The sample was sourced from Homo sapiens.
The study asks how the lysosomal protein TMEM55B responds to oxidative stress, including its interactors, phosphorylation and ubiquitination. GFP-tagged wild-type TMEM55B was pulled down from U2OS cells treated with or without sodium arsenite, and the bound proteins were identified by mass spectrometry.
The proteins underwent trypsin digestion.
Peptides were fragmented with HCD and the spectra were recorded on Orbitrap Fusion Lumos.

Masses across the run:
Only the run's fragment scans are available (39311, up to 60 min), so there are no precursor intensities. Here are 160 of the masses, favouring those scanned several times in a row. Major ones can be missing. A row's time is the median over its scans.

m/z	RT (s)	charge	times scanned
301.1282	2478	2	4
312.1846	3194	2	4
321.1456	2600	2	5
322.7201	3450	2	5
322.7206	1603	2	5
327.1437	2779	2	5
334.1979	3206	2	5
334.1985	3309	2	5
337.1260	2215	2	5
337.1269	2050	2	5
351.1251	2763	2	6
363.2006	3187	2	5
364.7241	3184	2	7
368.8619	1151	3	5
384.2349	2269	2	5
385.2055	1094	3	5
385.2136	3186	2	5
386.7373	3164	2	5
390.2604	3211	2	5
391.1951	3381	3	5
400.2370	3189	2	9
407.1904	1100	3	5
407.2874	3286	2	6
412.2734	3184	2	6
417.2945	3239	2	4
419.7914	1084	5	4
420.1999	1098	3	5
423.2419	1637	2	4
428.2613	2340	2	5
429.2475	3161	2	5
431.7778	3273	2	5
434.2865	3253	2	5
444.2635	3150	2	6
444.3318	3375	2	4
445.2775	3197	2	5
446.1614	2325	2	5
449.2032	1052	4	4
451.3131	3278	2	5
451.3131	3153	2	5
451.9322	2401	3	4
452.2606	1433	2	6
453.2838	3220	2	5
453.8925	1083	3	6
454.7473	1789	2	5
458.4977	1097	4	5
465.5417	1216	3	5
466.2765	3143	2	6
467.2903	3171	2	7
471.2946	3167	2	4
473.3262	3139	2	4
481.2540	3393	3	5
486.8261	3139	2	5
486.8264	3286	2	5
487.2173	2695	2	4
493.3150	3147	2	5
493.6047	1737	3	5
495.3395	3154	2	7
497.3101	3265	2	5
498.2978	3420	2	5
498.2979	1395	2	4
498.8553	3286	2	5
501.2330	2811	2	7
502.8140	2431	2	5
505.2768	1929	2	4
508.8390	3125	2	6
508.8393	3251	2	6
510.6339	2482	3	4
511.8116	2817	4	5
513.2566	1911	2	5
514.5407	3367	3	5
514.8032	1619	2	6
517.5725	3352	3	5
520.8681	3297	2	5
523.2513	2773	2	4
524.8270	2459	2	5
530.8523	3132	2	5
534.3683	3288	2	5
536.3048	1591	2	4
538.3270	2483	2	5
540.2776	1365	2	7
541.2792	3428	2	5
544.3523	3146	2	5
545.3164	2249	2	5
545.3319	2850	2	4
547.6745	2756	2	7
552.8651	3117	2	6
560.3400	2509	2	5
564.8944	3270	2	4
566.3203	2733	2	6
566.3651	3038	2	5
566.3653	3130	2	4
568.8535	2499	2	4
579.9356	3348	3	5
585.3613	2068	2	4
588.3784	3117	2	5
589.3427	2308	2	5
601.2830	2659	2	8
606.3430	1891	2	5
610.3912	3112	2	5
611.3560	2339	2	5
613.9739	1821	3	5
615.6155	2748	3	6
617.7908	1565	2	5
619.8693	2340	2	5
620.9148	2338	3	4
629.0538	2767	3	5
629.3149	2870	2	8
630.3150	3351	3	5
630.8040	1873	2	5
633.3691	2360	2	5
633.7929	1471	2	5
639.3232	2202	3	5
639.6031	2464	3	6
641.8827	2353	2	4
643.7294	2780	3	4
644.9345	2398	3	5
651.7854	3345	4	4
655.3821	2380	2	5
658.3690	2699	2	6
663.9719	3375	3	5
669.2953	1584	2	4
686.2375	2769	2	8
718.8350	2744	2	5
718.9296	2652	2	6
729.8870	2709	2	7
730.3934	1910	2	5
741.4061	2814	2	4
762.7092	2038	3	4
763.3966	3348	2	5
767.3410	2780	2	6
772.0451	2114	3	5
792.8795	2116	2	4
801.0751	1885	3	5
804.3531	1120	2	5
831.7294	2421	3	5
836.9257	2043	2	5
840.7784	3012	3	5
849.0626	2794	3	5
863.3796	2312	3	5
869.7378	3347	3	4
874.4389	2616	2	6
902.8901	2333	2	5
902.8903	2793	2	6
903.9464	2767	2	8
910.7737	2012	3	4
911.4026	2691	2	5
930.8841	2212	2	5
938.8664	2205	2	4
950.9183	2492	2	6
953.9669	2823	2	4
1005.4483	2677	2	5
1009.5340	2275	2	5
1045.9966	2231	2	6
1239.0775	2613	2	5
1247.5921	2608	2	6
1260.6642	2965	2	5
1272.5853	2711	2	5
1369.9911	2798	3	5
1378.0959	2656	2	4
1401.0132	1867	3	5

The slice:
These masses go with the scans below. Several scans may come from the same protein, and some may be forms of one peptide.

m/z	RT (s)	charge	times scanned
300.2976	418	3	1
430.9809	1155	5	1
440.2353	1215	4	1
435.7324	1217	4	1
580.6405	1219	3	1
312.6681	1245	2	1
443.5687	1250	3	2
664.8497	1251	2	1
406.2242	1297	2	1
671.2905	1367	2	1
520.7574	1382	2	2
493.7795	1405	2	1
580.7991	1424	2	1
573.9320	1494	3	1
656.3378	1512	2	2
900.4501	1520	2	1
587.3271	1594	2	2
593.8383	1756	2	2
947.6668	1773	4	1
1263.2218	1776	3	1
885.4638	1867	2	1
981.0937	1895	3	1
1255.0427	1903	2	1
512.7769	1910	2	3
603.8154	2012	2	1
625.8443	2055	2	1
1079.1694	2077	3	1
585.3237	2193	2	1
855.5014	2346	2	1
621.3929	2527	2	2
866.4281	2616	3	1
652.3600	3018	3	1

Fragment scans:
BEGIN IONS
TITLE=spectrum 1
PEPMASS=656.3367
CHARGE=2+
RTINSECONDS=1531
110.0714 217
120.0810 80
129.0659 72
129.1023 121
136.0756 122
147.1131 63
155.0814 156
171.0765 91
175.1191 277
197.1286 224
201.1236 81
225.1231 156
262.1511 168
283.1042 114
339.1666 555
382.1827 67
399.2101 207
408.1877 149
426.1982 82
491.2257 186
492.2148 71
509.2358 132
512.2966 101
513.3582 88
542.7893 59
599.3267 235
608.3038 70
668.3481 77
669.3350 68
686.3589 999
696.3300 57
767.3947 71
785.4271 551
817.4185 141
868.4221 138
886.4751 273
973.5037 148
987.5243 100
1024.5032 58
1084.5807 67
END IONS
Best hit: (-17.03)-QLNSTVSSLHSR 0.99
Protein: RUN and FYVE domain-containing protein 2 (RUFY2, Q8WXA3)
Explained peaks: y6 (686.36) | b3 (339.17) | y7 (785.43) | y1 (175.12) | y8 (886.48) | y5 (599.33) | a2 (197.13) | H immonium (110.07) | y3 (399.21) | y2 (262.15) | b2 (225.12) | b4-H2O (408.19) | y9 (973.50) | b5-H2O (509.24) | y4 (512.30) | b4 (426.20) | int. TV (201.12) | y6-H2O (668.35) | b6-H2O (608.30) | y6-NH3 (669.34) | y3-NH3 (382.18)

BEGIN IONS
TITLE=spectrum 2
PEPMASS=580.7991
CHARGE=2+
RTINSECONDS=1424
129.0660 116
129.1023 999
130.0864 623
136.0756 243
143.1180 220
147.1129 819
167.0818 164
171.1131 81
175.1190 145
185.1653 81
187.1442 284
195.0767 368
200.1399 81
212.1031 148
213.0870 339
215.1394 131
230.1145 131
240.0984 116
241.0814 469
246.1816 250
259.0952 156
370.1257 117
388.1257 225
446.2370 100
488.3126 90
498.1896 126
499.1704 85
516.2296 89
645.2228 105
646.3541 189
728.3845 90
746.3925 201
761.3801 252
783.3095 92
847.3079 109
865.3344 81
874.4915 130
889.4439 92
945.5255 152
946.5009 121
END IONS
Best hit: GITQDSIEAAR 0.90
Protein: Protein phosphatase 1 regulatory subunit 16A (PPP1R16A, Q96I34)
Explained peaks: y7 (761.38) | a2 (143.12) | y6 (646.35) | y1 (175.12) | y4 (446.24) | y8 (889.44) | b2 (171.11)

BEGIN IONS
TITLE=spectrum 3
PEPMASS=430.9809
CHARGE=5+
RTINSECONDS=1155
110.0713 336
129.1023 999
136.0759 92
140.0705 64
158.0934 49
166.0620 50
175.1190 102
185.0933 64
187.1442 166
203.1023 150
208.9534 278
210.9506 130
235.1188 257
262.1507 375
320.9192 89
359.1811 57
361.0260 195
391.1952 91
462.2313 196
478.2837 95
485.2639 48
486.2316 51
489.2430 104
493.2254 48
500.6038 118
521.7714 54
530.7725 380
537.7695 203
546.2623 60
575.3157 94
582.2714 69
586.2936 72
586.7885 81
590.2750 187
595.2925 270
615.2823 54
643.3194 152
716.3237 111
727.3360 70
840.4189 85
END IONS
Best hit: TLM(+15.99)EC(+57.02)C(+57.02)RPDHGYTHDSR 0.60
Protein: E3 ubiquitin-protein ligase TRIP12 (TRIP12, Q14669), if the peptide is right
Explained peaks: y2 (262.15) | H immonium (110.07) | a2 (187.14) | y1 (175.12) | Y immonium (136.08) | y5 (615.28) | y1-NH3 (158.09)
Likely co-fragmented peptide: SKPHIHPC(+57.02)WK (3+, m/z 430.56): y3 (493.23) | y4 (590.28) | y5 (727.34) | y6 (840.42)

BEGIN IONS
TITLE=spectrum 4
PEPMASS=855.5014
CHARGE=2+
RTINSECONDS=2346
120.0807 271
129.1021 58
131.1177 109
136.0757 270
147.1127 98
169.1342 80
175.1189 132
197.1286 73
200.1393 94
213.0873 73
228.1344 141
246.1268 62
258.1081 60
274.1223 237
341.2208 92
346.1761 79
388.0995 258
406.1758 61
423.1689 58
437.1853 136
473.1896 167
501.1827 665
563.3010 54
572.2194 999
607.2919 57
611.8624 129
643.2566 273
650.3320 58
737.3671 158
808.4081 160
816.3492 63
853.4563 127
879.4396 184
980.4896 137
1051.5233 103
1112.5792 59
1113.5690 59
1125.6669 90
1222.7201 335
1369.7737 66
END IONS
Best hit: QVLFPPSVVLLEAAAR 0.90
Protein: Protein phosphatase 1 regulatory subunit 16A (PPP1R16A, Q96I34)
Explained peaks: y12 (1222.72) | F immonium (120.08) | b2 (228.13) | y1 (175.12) | y12++ (611.86) | a2 (200.14) | b3 (341.22) | y11 (1125.67) | y13 (1369.77)
Likely co-fragmented peptide: LC(+57.02)YVALDFEQEM(+15.99)ATAASSSSLEK (3+, m/z 856.06): y1 (147.11) | b2 (274.12) | b3 (437.19) | y5 (563.30) | b5 (607.29) | y6 (650.33) | y7 (737.37) | y8 (808.41) | y9 (879.44) | y10 (980.49) | y11 (1051.52)

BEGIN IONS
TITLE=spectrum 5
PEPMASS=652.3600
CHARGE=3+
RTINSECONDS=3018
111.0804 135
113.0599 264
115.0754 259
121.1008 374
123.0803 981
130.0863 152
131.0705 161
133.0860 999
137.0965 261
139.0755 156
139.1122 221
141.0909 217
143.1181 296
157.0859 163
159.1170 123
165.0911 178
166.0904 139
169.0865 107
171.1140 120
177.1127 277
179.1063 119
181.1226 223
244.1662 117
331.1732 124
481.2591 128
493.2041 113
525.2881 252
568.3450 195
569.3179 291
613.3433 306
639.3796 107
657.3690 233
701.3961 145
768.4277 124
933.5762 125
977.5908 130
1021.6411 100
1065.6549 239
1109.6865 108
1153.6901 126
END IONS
Best hit: none found

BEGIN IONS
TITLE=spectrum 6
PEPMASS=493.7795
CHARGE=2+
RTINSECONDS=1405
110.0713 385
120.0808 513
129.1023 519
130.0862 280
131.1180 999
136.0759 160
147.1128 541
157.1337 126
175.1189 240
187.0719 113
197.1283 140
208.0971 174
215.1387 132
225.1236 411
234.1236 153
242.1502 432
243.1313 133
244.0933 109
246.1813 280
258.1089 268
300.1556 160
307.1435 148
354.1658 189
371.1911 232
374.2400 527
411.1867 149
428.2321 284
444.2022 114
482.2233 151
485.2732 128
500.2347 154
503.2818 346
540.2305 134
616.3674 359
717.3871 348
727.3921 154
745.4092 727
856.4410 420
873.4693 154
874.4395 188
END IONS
Best hit: LQELEGAVK 0.99
Protein: Myosin-10 (MYH10, P35580)
Explained peaks: y7 (745.41) | y1 (147.11) | y4 (374.24) | y1-H2O (129.10) | b2 (242.15) | y8-NH3 (856.44) | b2-NH3 (225.12) | y6 (616.37) | y5 (503.28) | y8-H2O++ (428.23) | y2 (246.18) | y1-NH3 (130.09) | int. QE (258.11) | b3 (371.19) | b3-NH3 (354.17) | int. LEG (300.16) | y8 (873.47) | y7-H2O (727.39) | int. QELE (500.23) | int. EG (187.07)

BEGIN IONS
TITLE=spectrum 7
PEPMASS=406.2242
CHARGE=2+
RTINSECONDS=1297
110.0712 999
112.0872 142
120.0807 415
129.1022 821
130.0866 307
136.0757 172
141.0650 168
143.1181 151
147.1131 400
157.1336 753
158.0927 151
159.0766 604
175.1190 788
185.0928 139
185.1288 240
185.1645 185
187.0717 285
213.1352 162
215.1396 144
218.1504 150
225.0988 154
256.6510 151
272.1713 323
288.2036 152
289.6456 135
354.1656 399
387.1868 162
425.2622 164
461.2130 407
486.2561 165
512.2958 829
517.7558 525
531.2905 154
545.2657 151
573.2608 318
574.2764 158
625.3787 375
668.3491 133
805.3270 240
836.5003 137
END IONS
Best hit: DALSHLR 0.98
Protein: RUN and FYVE domain-containing protein 2 (RUFY2, Q8WXA3)
Explained peaks: H immonium (110.07) | y4 (512.30) | y1 (175.12) | a2 (159.08) | y5 (625.38) | b2 (187.07) | y3 (425.26) | b4 (387.19) | y2 (288.20) | y4++ (256.65) | y1-NH3 (158.09) | R-NH3 immonium (112.09)

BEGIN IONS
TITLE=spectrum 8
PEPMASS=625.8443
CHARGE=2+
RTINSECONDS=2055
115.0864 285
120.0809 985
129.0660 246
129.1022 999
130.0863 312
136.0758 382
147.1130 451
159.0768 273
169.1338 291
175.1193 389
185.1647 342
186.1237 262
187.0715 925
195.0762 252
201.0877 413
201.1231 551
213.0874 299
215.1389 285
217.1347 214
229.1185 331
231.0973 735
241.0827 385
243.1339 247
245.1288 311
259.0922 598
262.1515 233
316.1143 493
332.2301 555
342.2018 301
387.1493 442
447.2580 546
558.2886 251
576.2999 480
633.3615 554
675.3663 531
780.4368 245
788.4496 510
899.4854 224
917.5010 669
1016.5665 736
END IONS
Best hit: AAQSLFPFIEK 0.85
Protein: Arf-GAP with SH3 domain, ANK repeat and PH domain-containing protein 3 (ASAP3, Q8TDY4)
Explained peaks: y1-H2O (129.10) | F immonium (120.08) | y5 (633.36) | y7++ (447.26) | y1 (147.11) | y1-NH3 (130.09) | a2 (115.09) | y6 (780.44)

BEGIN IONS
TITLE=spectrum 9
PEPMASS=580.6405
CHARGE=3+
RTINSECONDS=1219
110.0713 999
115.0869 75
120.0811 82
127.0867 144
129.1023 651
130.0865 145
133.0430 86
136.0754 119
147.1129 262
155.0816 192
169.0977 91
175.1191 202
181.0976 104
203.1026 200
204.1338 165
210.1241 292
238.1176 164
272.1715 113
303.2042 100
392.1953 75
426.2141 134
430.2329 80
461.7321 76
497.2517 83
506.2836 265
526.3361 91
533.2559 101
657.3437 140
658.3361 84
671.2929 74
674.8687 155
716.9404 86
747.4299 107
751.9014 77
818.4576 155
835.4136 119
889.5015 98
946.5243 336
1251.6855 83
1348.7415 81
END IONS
Best hit: GT(-18.01)PGPPPAHGAALQPHPR 0.85
Protein: Thyroid receptor-interacting protein 6 (TRIP6, Q15654)
Explained peaks: H immonium (110.07) | y9 (946.52) | a3 (210.12) | y4 (506.28) | y1 (175.12) | int. PG (155.08) | b3 (238.12) | y13++ (674.87) | y7 (818.46) | int. PG-CO (127.09) | b8 (657.34) | b10++ (426.21) | y2 (272.17) | y6 (747.43) | int. T(-18.01)P (181.10) | y8 (889.50) | int. PA (169.10) | b12++ (497.25) | y12 (1251.69) | y13 (1348.74) | y15++ (751.90) | b11++ (461.73) | b5 (392.20)

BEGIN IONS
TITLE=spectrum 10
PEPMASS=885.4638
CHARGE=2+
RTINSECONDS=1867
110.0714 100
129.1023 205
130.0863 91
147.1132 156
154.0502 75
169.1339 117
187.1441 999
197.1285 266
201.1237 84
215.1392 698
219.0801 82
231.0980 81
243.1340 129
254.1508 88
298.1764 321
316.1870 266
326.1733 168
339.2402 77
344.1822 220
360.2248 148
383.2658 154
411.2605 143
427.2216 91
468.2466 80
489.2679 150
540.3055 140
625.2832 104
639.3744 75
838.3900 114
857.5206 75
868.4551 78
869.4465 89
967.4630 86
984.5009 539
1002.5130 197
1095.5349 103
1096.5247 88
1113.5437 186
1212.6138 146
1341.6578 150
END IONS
Best hit: unassigned

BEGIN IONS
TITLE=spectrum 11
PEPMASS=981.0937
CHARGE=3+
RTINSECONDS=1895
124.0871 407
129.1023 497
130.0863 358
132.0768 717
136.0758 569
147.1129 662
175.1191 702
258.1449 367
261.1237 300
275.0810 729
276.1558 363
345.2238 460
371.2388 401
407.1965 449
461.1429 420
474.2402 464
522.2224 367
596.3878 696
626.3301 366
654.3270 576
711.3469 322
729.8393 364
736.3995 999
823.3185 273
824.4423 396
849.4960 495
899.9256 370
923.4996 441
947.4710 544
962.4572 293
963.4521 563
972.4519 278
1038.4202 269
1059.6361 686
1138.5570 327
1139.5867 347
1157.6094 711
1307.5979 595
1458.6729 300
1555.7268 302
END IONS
Best hit: NC(+57.02)GEIFC(+57.02)NAC(+57.02)SDNELPLPSS(+79.97)PKPVR 0.75; alternatively NC(+57.02)GEIFC(+57.02)NAC(+57.02)SDNELPLPS(+79.97)SPKPVR 0.15
These differ only in where the modification sits.
Protein: RUN and FYVE domain-containing protein 2 (RUFY2, Q8WXA3)
Explained peaks (first sequence): b2 (275.08) | y10 (1157.61) | y1 (175.12) | y5 (596.39) | y10-H3PO4 (1059.64) | y8 (947.47) | y8-H3PO4 (849.50) | y8++ (474.24) | b4 (461.14) | y3 (371.24)

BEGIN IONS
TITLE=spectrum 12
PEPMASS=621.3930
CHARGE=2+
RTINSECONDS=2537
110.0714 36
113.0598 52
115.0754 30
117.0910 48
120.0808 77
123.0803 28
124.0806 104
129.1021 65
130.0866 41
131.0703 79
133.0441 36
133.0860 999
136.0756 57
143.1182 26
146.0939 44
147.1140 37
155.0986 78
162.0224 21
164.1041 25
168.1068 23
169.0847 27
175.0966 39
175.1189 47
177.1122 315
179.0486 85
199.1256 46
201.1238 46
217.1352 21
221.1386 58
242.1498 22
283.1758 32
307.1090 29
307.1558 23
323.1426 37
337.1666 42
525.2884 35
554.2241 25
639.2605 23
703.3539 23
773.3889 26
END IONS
Best hit: unassigned

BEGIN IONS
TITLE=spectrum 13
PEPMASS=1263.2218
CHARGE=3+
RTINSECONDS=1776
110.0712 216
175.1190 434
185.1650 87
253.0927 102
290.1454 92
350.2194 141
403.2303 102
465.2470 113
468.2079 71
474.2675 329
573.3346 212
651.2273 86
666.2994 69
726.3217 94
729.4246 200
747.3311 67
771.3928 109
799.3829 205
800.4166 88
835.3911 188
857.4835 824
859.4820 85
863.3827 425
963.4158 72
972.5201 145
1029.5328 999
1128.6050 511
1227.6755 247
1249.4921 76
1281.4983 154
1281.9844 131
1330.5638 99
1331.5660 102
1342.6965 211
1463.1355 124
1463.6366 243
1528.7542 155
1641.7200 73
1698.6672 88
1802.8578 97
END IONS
Best hit: LVHDM(+15.99)NHPPSGEYFGQC(+57.02)GGC(+57.02)GEDVVGDGAGVVALDR 0.99
Protein: Thyroid receptor-interacting protein 6 (TRIP6, Q15654)
Explained peaks: y11 (1029.53) | y9 (857.48) | y12 (1128.61) | y1 (175.12) | b7 (863.38) | y4 (474.27) | y13 (1227.68) | y29++ M+1 (1463.64) | H immonium (110.07) | y5 (573.33) | y14 (1342.70) | b7-CH4SO (799.38) | y7 (729.42) | a7 (835.39) | y16 (1528.75) | y10 (972.52) | b3 (350.22) | y29++ (1463.14) | b4 (465.25) | y3 (403.23) | int. HD (253.09) | b6 (726.32) | y2 (290.15) | a2 (185.17) | int. PPSGE (468.21) | b13++ (747.33)

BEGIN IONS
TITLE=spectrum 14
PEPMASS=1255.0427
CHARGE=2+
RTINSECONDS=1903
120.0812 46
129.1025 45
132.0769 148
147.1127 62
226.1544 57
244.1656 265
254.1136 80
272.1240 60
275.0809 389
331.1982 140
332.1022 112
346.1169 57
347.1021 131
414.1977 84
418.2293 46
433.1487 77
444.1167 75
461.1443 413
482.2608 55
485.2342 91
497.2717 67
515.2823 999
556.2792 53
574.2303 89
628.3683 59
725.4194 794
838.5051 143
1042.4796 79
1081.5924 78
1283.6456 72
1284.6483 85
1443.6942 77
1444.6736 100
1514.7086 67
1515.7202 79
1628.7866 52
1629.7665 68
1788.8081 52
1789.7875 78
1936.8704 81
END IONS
Best hit: NC(+57.02)GEIFC(+57.02)NAC(+57.02)SDNELPLPSSPK 0.99
Protein: RUN and FYVE domain-containing protein 2 (RUFY2, Q8WXA3)
Explained peaks: y5 (515.28) | y7 (725.42) | b4 (461.14) | b2 (275.08) | y2 (244.17) | y8 (838.51) | y3 (331.20) | int. C(+57.02)GE (347.10) | b3 (332.10) | b5 (574.23) | y12 M+1 (1284.65) | int. PSS-H2O (254.11) | y14 M+1 (1515.72) | y10 (1081.59) | y13 (1443.69) | a4 (433.15) | b4-NH3 (444.12) | y12 (1283.65) | y5-H2O (497.27) | y14 (1514.71) | y1 (147.11) | int. PSS (272.12) | y6 (628.37) | int. C(+57.02)NA (346.12) | y2-H2O (226.15) | int. PLPSS (482.26) | y16 (1788.81) | F immonium (120.08) | y4 (418.23) | y1-H2O (129.10)

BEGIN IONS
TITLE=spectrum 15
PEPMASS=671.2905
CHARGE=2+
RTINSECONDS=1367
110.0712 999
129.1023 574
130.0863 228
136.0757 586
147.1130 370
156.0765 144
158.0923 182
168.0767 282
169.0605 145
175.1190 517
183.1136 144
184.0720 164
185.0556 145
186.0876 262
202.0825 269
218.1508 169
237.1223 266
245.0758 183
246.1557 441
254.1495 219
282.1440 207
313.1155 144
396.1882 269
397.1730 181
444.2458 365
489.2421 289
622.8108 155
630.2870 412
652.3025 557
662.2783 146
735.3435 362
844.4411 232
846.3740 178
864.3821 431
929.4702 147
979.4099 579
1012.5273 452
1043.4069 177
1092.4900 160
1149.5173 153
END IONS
Best hit: QGLDEM(+15.99)YNEAR 0.99
Protein: RUN and FYVE domain-containing protein 2 (RUFY2, Q8WXA3)
Explained peaks: Y immonium (136.08) | y8-CH4SO (979.41) | y5 (652.30) | y1 (175.12) | y2 (246.16) | y7-CH4SO (864.38) | y6-CH4SO (735.34) | y4 (489.24) | b2-H2O (168.08) | b4-H2O (396.19) | b2 (186.09) | b3-NH3 (282.14) | a2 (158.09) | b4-NH3 (397.17) | y8 (1043.41) | y9-CH4SO (1092.49) | y10-CH4SO (1149.52) | prec-H2O++ (662.28) | b2-NH3 (169.06)

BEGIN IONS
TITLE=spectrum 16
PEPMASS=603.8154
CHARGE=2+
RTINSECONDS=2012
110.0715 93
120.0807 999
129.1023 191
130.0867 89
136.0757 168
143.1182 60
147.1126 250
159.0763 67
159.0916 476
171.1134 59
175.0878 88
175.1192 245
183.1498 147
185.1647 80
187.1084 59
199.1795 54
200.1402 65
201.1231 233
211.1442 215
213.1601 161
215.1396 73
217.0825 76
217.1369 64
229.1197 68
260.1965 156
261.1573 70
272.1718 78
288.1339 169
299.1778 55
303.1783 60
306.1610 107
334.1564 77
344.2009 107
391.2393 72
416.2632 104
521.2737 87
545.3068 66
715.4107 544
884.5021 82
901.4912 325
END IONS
Best hit: ASFWLGELQR 0.99
Protein: Transportin-3 (TNPO3, Q9Y5L0)
Explained peaks: F immonium (120.08) | y6 (715.41) | W immonium (159.09) | y7 (901.49) | y1 (175.12) | b3-H2O (288.13) | int. FW-CO (306.16) | y3 (416.26) | int. FW (334.16) | b2 (159.08) | y4 (545.31) | y2 (303.18) | int. LG-CO (143.12) | int. LG (171.11)

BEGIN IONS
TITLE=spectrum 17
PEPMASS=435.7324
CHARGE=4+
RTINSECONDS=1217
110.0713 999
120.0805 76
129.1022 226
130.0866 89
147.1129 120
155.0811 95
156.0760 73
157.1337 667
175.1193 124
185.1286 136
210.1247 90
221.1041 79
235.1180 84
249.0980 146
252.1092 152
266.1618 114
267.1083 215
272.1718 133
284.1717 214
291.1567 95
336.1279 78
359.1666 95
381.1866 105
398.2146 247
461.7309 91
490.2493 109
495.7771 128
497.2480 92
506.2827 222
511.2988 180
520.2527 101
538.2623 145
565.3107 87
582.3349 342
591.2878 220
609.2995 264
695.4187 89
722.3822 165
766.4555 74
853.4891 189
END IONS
Best hit: GT(-18.01)PGPPPAHGAALQPHPR 0.30
Protein: Thyroid receptor-interacting protein 6 (TRIP6, Q15654), if the peptide is right
Explained peaks: H immonium (110.07) | b14-NH3++ (609.30) | y4 (506.28) | y2 (272.17) | y1 (175.12) | b16+++ (490.25) | b12++ (497.25) | b11++ (461.73) | a3 (210.12)

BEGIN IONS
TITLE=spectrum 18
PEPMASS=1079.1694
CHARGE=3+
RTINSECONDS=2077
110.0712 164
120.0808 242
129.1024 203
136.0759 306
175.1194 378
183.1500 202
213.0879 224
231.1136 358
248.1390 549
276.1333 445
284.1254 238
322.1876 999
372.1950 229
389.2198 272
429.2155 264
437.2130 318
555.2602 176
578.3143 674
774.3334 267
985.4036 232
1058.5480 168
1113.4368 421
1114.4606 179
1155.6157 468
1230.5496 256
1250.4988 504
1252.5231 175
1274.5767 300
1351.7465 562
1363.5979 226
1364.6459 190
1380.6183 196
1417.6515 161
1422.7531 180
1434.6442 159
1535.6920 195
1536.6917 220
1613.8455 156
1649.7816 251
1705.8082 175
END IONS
Best hit: QFLGSGVSPDLANEDGLTALHQC(+57.02)C(+57.02)IDDFR 0.90
Protein: Protein phosphatase 1 regulatory subunit 16A (PPP1R16A, Q96I34)
Explained peaks: y2 (322.19) | a2 (248.14) | y9 (1250.50) | b2 (276.13) | y8 (1113.44) | y1 (175.12) | y3 (437.21) | b3 (389.22) | b4-NH3 (429.22) | y21++ (1230.55) | F immonium (120.08) | y7 (985.40) | b3-NH3 (372.20) | y10 (1363.60) | int. PD (213.09) | y12 M+1 (1536.69) | y12 (1535.69) | y14 (1705.81) | H immonium (110.07) | y11 (1434.64)

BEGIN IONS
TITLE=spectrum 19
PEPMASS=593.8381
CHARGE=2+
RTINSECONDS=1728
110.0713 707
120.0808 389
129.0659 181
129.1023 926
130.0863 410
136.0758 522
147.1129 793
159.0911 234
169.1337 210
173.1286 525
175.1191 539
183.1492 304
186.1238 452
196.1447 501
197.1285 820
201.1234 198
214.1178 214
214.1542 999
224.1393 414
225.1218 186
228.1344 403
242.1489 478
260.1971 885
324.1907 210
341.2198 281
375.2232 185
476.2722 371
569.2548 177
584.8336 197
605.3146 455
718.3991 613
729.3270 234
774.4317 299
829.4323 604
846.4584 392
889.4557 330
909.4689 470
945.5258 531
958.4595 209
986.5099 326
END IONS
Best hit: QLVQLETDLK 0.99
Protein: RUN and FYVE domain-containing protein 2 (RUFY2, Q8WXA3)
Explained peaks: a2 (214.15) | y1-H2O (129.10) | y2 (260.20) | y1 (147.11) | y6 (718.40) | y7-NH3 (829.43) | y8 (945.53) | b2 (242.15) | b8-H2O (909.47) | y5 (605.31) | b2-H2O (224.14) | y1-NH3 (130.09) | int. VQ (228.13) | y7 (846.46) | y4 (476.27) | b3 (341.22) | b3-NH3 (324.19) | prec-H2O++ (584.83) | b2-NH3 (225.12) | y3 (375.22)

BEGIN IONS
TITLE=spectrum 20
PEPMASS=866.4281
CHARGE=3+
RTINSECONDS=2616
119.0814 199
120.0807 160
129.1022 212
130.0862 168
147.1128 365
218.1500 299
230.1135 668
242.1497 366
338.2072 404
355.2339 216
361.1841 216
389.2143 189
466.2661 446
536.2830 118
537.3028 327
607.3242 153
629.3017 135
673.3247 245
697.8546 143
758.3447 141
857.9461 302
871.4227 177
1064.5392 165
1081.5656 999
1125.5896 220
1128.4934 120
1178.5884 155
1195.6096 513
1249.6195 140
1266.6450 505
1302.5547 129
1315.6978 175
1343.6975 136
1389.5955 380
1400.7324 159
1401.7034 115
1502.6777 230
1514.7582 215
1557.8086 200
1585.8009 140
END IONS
Best hit: none found

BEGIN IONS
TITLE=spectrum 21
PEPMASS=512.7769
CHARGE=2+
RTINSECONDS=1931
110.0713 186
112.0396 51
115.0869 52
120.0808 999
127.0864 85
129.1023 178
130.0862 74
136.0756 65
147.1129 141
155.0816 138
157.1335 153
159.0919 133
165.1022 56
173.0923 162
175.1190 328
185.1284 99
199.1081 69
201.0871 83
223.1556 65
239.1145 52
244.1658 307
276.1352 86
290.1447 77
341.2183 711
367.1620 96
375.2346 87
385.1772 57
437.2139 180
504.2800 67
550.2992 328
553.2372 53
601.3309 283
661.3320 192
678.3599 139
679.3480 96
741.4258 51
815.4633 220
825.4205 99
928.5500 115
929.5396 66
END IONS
Best hit: (+42.01)-SGPTWLPPK 0.99
Protein: Thyroid receptor-interacting protein 6 (TRIP6, Q15654)
Explained peaks: y3 (341.22) | y2 (244.17) | y1-H2O (129.10) | y1 (147.11) | W immonium (159.09) | b4-H2O (367.16) | y1-NH3 (130.09) | b5-H2O (553.24) | y6 (741.43)
Likely co-fragmented peptide: IAWTHITIPESLR (3+, m/z 512.96): y1 (175.12) | b2 (185.13) | y3 (375.23) | y4 (504.28) | y5 (601.33) | y7 (815.46) | y8 (928.55)

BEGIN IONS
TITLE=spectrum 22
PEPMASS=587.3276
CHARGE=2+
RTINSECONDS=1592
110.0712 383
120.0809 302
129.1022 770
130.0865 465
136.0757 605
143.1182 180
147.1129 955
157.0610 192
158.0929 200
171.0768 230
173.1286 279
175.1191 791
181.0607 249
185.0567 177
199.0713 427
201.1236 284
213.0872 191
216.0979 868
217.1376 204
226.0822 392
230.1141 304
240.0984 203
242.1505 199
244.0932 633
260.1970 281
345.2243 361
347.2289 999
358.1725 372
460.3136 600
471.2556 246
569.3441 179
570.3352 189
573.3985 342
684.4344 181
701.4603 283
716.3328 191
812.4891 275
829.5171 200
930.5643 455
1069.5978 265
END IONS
Best hit: NETQQIISLK 0.99
Protein: RUN and FYVE domain-containing protein 2 (RUFY2, Q8WXA3)
Explained peaks: y3 (347.23) | y1 (147.11) | a2 (216.10) | y1-H2O (129.10) | b2 (244.09) | y4 (460.31) | y1-NH3 (130.09) | y8 (930.56) | b2-H2O (226.08) | int. TQQ (358.17) | y5 (573.40) | int. TQ (230.11) | int. IS (201.12) | y6 (701.46) | y2 (260.20) | int. IS-CO (173.13) | y7-NH3 (812.49) | int. TQQI (471.26) | y7 (829.52) | int. QI (242.15) | y6-NH3 (684.43)

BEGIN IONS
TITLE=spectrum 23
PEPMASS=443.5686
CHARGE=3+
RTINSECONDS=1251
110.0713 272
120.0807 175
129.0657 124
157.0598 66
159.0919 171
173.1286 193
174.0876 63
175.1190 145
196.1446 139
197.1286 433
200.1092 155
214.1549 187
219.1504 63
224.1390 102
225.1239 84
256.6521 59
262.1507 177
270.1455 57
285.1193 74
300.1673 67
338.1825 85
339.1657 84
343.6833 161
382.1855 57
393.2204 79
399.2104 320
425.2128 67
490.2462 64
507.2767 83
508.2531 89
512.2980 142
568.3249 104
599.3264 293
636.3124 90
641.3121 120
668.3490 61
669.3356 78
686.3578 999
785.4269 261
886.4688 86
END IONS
Against scan 1, this peptide measures about 17.03 Da heavier. Shared peaks include that scan's y1, y2, y3, y4, y5, y6, y7 and y8.
Best hit: QLNSTVSSLHSR 0.99
Protein: RUN and FYVE domain-containing protein 2 (RUFY2, Q8WXA3)
Explained peaks: y6 (686.36) | y3 (399.21) | y5 (599.33) | H immonium (110.07) | y7 (785.43) | a2 (214.15) | y2 (262.15) | y6++ (343.68) | y3++ (200.11) | y1 (175.12) | y4 (512.30) | b2-H2O (224.14) | y8 (886.47) | b3-H2O (338.18) | b2-NH3 (225.12) | b3-NH3 (339.17) | y7++ (393.22) | y6-NH3 (669.34) | y5++ (300.17) | b4-H2O (425.21) | y6-H2O (668.35) | y4++ (256.65) | y3-NH3 (382.19)

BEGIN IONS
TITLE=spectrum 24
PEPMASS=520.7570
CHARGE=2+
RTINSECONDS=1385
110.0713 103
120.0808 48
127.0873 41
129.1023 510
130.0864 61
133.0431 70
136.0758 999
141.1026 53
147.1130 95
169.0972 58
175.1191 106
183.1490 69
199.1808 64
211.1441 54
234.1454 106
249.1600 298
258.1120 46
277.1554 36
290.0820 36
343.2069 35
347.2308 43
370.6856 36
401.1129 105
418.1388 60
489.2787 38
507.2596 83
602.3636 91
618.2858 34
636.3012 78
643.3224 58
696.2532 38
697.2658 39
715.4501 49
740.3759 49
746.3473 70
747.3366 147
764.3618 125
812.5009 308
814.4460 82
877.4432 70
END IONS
Best hit: YLQEC(+57.02)LSK 0.99
Protein: RUN and FYVE domain-containing protein 2 (RUFY2, Q8WXA3)
Explained peaks: Y immonium (136.08) | y1-H2O (129.10) | a2 (249.16) | y6-NH3 (747.34) | y6 (764.36) | y2 (234.15) | y1 (147.11) | y4 (507.26) | y5 (636.30) | C(cam) immonium (133.04) | y6-H2O (746.35) | y7 (877.44) | y1-NH3 (130.09) | int. QEC(+57.02) (418.14) | y3 (347.23) | b2 (277.16) | int. EC(+57.02) (290.08)

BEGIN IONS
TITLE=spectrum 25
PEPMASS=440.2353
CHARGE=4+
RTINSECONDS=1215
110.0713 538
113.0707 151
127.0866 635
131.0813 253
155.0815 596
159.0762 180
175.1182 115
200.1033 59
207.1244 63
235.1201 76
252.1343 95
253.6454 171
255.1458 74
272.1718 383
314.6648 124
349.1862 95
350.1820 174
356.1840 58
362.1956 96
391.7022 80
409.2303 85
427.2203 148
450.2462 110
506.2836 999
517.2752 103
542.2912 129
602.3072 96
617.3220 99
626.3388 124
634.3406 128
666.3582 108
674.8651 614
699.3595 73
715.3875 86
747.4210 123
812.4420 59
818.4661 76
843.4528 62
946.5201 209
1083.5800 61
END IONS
Compared with scan 9, this peptide measures about 18.01 Da heavier. The peaks in common include that scan's y1, y2, y4, y6, y7, y9 and y13++.
Best hit: GTPGPPPAHGAALQPHPR 0.99
Protein: Thyroid receptor-interacting protein 6 (TRIP6, Q15654)
Explained peaks: y4 (506.28) | int. PG-CO (127.09) | y13++ (674.87) | int. PG (155.08) | H immonium (110.07) | y2 (272.17) | a2 (131.08) | y9 (946.52) | b2 (159.08) | y4++ (253.65) | y10++ (542.29) | y5 (634.34) | y12++ (626.34) | y6 (747.42) | y1 (175.12) | y13+++ (450.25) | int. PGPPPA (517.28) | int. PGP (252.13) | int. PGPP (349.19) | y3 (409.23) | int. PH (235.12) | y7 (818.47) | y2-NH3 (255.15) | int. PH-CO (207.12) | y10 (1083.58) | int. GAA (200.10)

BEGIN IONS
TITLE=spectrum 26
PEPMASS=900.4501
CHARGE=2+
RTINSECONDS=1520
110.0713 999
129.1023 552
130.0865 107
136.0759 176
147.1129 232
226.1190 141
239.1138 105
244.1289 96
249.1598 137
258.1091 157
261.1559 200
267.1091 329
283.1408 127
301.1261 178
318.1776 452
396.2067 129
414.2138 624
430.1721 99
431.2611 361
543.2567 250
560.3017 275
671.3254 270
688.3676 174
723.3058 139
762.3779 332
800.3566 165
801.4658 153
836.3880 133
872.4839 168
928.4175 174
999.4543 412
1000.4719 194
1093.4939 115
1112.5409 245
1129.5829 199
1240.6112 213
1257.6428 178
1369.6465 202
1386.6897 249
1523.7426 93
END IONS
Best hit: IYHEQEQALQELGNK 0.99
Protein: RUN and FYVE domain-containing protein 2 (RUFY2, Q8WXA3)
Explained peaks: H immonium (110.07) | b3 (414.21) | y1-H2O (129.10) | y3 (318.18) | b8 (999.45) | y4 (431.26) | y13++ (762.38) | int. HE (267.11) | y5 (560.30) | b4 (543.26) | y12 (1386.69) | b9 (1112.54) | y1 (147.11) | b11 (1369.65) | y2 (261.16) | y10 (1129.58) | y11 (1257.64) | Y immonium (136.08) | y6 (688.37) | b7 (928.42) | y8 (872.48) | b6 (800.36) | int. EQ (258.11) | a2 (249.16) | b3-H2O (396.21) | y1-NH3 (130.09) | int. HE-CO (239.11) | int. YHE (430.17) | y2-NH3 (244.13) | y13 (1523.74)

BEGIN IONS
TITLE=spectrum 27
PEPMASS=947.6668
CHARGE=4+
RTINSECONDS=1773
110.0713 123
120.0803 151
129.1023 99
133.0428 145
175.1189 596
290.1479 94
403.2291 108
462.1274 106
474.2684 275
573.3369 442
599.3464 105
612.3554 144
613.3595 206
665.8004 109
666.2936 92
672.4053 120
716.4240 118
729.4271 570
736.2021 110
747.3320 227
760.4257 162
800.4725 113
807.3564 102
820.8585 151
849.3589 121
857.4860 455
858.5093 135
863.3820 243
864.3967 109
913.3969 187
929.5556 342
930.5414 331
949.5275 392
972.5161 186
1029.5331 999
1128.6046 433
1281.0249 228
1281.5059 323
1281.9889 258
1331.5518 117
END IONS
The same neutral mass as scan 13, at another charge and at about the same time. Shared peaks include scan 13's y3, y4, y5, y7, y9, y10, y11 and y12.
Best hit: LVHDM(+15.99)NHPPSGEYFGQC(+57.02)GGC(+57.02)GEDVVGDGAGVVALDR 0.99
Protein: Thyroid receptor-interacting protein 6 (TRIP6, Q15654)
Explained peaks: y11 (1029.53) | y1 (175.12) | y7 (729.43) | y9 (857.49) | y5 (573.34) | y12 (1128.60) | y4 (474.27) | b7 (863.38) | b23++ (1281.02) | b13++ (747.33) | b16++ (913.40) | y10 (972.52) | F immonium (120.08) | b14++ (820.86) | C(cam) immonium (133.04) | H immonium (110.07) | b15++ (849.36) | y6 (672.41) | y8 (800.47) | y18-H2O++ (864.40) | b12++ (665.80) | y3 (403.23) | int. C(+57.02)GED (462.13) | y2 (290.15)

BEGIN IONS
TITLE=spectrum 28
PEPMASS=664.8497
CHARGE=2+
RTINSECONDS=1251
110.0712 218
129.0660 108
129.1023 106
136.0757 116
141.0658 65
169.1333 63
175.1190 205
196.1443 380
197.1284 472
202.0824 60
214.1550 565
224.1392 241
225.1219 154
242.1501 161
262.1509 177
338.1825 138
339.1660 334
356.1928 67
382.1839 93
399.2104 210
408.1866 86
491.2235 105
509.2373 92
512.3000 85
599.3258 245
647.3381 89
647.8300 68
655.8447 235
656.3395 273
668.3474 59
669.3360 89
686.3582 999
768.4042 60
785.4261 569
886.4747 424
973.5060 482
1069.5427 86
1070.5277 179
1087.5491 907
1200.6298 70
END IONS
Same neutral mass as scan 23, at another charge and at about the same time. Recurring here: scan 23's y1, y2, y3, y5, y6, y7 and y8.
Best hit: QLNSTVSSLHSR 0.99
Protein: RUN and FYVE domain-containing protein 2 (RUFY2, Q8WXA3)
Explained peaks: y6 (686.36) | y10 (1087.55) | y7 (785.43) | a2 (214.16) | y9 (973.51) | y8 (886.47) | b3-NH3 (339.17) | prec-NH3++ (656.34) | y5 (599.33) | b2-H2O (224.14) | prec-H2O++ (655.84) | H immonium (110.07) | y3 (399.21) | y1 (175.12) | y10-NH3 (1070.53) | y2 (262.15) | b2 (242.15) | b2-NH3 (225.12) | b3-H2O (338.18) | y3-NH3 (382.18) | y6-NH3 (669.34) | y10-H2O (1069.54) | y11 (1200.63) | b3 (356.19) | int. NS (202.08) | y7-NH3 (768.40) | y6-H2O (668.35)

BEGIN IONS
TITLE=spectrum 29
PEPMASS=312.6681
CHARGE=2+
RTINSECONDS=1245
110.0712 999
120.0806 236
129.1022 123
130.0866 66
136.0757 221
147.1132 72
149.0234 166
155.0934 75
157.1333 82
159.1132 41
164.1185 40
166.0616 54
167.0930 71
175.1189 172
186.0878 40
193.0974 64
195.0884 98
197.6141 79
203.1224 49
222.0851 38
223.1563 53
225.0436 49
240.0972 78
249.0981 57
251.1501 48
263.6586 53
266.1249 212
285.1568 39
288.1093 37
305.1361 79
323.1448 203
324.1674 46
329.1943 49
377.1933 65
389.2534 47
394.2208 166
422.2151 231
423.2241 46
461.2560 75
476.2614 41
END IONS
Best hit: none found

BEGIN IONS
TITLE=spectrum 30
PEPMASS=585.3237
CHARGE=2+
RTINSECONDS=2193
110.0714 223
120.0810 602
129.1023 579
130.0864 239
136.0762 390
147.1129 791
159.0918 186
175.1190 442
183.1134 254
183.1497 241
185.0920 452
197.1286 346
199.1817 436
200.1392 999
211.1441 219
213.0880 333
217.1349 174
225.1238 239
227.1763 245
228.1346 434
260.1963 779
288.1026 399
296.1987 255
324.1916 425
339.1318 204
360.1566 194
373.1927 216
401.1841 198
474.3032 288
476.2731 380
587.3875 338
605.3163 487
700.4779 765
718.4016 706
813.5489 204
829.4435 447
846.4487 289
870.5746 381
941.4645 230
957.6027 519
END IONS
Relative to scan 19, this peptide measures about 17.03 Da lighter. The peaks in common include that scan's y1, y2, y4, y5, y6 and y7. Moved by the same mass: that scan's b2 to 225.12, b3 to 324.19.
Best hit: (-17.03)-QLVQLETDLK 0.99
Protein: RUN and FYVE domain-containing protein 2 (RUFY2, Q8WXA3)
Explained peaks: y1 (147.11) | y2 (260.20) | y6 (718.40) | y1-H2O (129.10) | y5 (605.32) | b3 (324.19) | y4 (476.27) | a2 (197.13) | y7 (846.45) | a3 (296.20) | b2 (225.12) | y1-NH3 (130.09)

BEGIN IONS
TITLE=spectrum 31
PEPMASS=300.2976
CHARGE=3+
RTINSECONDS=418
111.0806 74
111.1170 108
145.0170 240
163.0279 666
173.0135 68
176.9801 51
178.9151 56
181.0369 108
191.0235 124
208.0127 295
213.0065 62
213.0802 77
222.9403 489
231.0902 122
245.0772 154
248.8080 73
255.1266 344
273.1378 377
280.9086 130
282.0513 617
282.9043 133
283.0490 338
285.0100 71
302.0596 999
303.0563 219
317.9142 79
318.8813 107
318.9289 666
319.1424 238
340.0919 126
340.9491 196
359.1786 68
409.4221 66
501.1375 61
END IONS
Best hit: unidentified

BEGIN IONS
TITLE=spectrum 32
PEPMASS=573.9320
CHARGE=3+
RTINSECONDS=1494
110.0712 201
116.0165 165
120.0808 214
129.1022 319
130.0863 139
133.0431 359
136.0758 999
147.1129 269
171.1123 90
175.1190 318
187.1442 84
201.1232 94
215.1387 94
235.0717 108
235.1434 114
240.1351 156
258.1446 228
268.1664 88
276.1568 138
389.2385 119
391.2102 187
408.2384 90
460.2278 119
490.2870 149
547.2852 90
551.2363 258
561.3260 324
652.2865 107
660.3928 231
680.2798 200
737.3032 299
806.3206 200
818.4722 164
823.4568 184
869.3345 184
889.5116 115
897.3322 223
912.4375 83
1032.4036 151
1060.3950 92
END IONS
Best hit: RAYC(+57.02)EGC(+57.02)YVATLEK 0.99
Protein: Thyroid receptor-interacting protein 6 (TRIP6, Q15654)
Explained peaks: Y immonium (136.08) | C(cam) immonium (133.04) | y5 (561.33) | y1-H2O (129.10) | b6 (737.30) | y1 (147.11) | b4 (551.24) | y6 (660.39) | y2-H2O (258.14) | b7 (897.33) | b5 (680.28) | b3 (391.21) | y7 (823.46) | a7 (869.33) | a8 (1032.40) | y4 (490.29) | y1-NH3 (130.09) | y2 (276.16) | y3 (389.24) | a5 (652.29) | int. TL (215.14) | b8 (1060.40) | int. VA (171.11) | int. TL-CO (187.14)

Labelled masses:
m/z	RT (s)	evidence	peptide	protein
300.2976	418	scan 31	unknown	-
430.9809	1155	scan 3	TLM(+15.99)EC(+57.02)C(+57.02)RPDHGYTHDSR (uncertain)	TRIP12, if the peptide is right
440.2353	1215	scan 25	GTPGPPPAHGAALQPHPR	TRIP6
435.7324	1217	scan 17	GT(-18.01)PGPPPAHGAALQPHPR (only a guess)	TRIP6, if the peptide is right
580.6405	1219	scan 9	GT(-18.01)PGPPPAHGAALQPHPR	TRIP6
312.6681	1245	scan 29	unknown	-
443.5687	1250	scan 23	QLNSTVSSLHSR	RUFY2
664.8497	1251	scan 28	QLNSTVSSLHSR	RUFY2
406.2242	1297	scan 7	DALSHLR	RUFY2
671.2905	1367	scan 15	QGLDEM(+15.99)YNEAR	RUFY2
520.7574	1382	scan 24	YLQEC(+57.02)LSK	RUFY2
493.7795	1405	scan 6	LQELEGAVK	MYH10
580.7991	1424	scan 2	GITQDSIEAAR	PPP1R16A
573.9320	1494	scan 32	RAYC(+57.02)EGC(+57.02)YVATLEK	TRIP6
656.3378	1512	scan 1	(-17.03)-QLNSTVSSLHSR	RUFY2
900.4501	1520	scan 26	IYHEQEQALQELGNK	RUFY2
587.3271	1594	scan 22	NETQQIISLK	RUFY2
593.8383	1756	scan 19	QLVQLETDLK	RUFY2
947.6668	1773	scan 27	LVHDM(+15.99)NHPPSGEYFGQC(+57.02)GGC(+57.02)GEDVVGDGAGVVALDR	TRIP6
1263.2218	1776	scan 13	LVHDM(+15.99)NHPPSGEYFGQC(+57.02)GGC(+57.02)GEDVVGDGAGVVALDR	TRIP6
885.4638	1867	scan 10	unknown	-
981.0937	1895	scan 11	NC(+57.02)GEIFC(+57.02)NAC(+57.02)SDNELPLPSS(+79.97)PKPVR (site uncertain)	RUFY2
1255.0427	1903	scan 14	NC(+57.02)GEIFC(+57.02)NAC(+57.02)SDNELPLPSSPK	RUFY2
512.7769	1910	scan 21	(+42.01)-SGPTWLPPK	TRIP6
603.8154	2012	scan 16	ASFWLGELQR	TNPO3
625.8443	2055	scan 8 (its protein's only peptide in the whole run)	AAQSLFPFIEK	ASAP3 (rests on one peptide)
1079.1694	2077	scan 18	QFLGSGVSPDLANEDGLTALHQC(+57.02)C(+57.02)IDDFR	PPP1R16A
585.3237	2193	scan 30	(-17.03)-QLVQLETDLK	RUFY2
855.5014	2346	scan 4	QVLFPPSVVLLEAAAR	PPP1R16A
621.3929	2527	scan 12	unknown	-
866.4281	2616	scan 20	unknown	-
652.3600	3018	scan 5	unknown	-

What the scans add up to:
- Scans 1, 7, 11, 14, 15, 19, 22, 23, 24, 26, 28 and 30: 9 peptides of RUN and FYVE domain-containing protein 2 (RUFY2, Q8WXA3). These scans cover residues 215-226, 292-302, 420-427, 441-450, 468-484, 500-514 and 564-588 of its 606 residues.
- Scans 2, 4 and 18: 3 peptides of Protein phosphatase 1 regulatory subunit 16A (PPP1R16A, Q96I34). These scans cover residues 66-81, 89-117 and 194-204 of its 528 residues.
- Scans 9, 13, 21, 25, 27 and 32: 4 peptides of Thyroid receptor-interacting protein 6 (TRIP6, Q15654). These scans cover residues 2-10, 26-43, 263-298 and 325-338 of its 476 residues. Scan 17 may belong here too.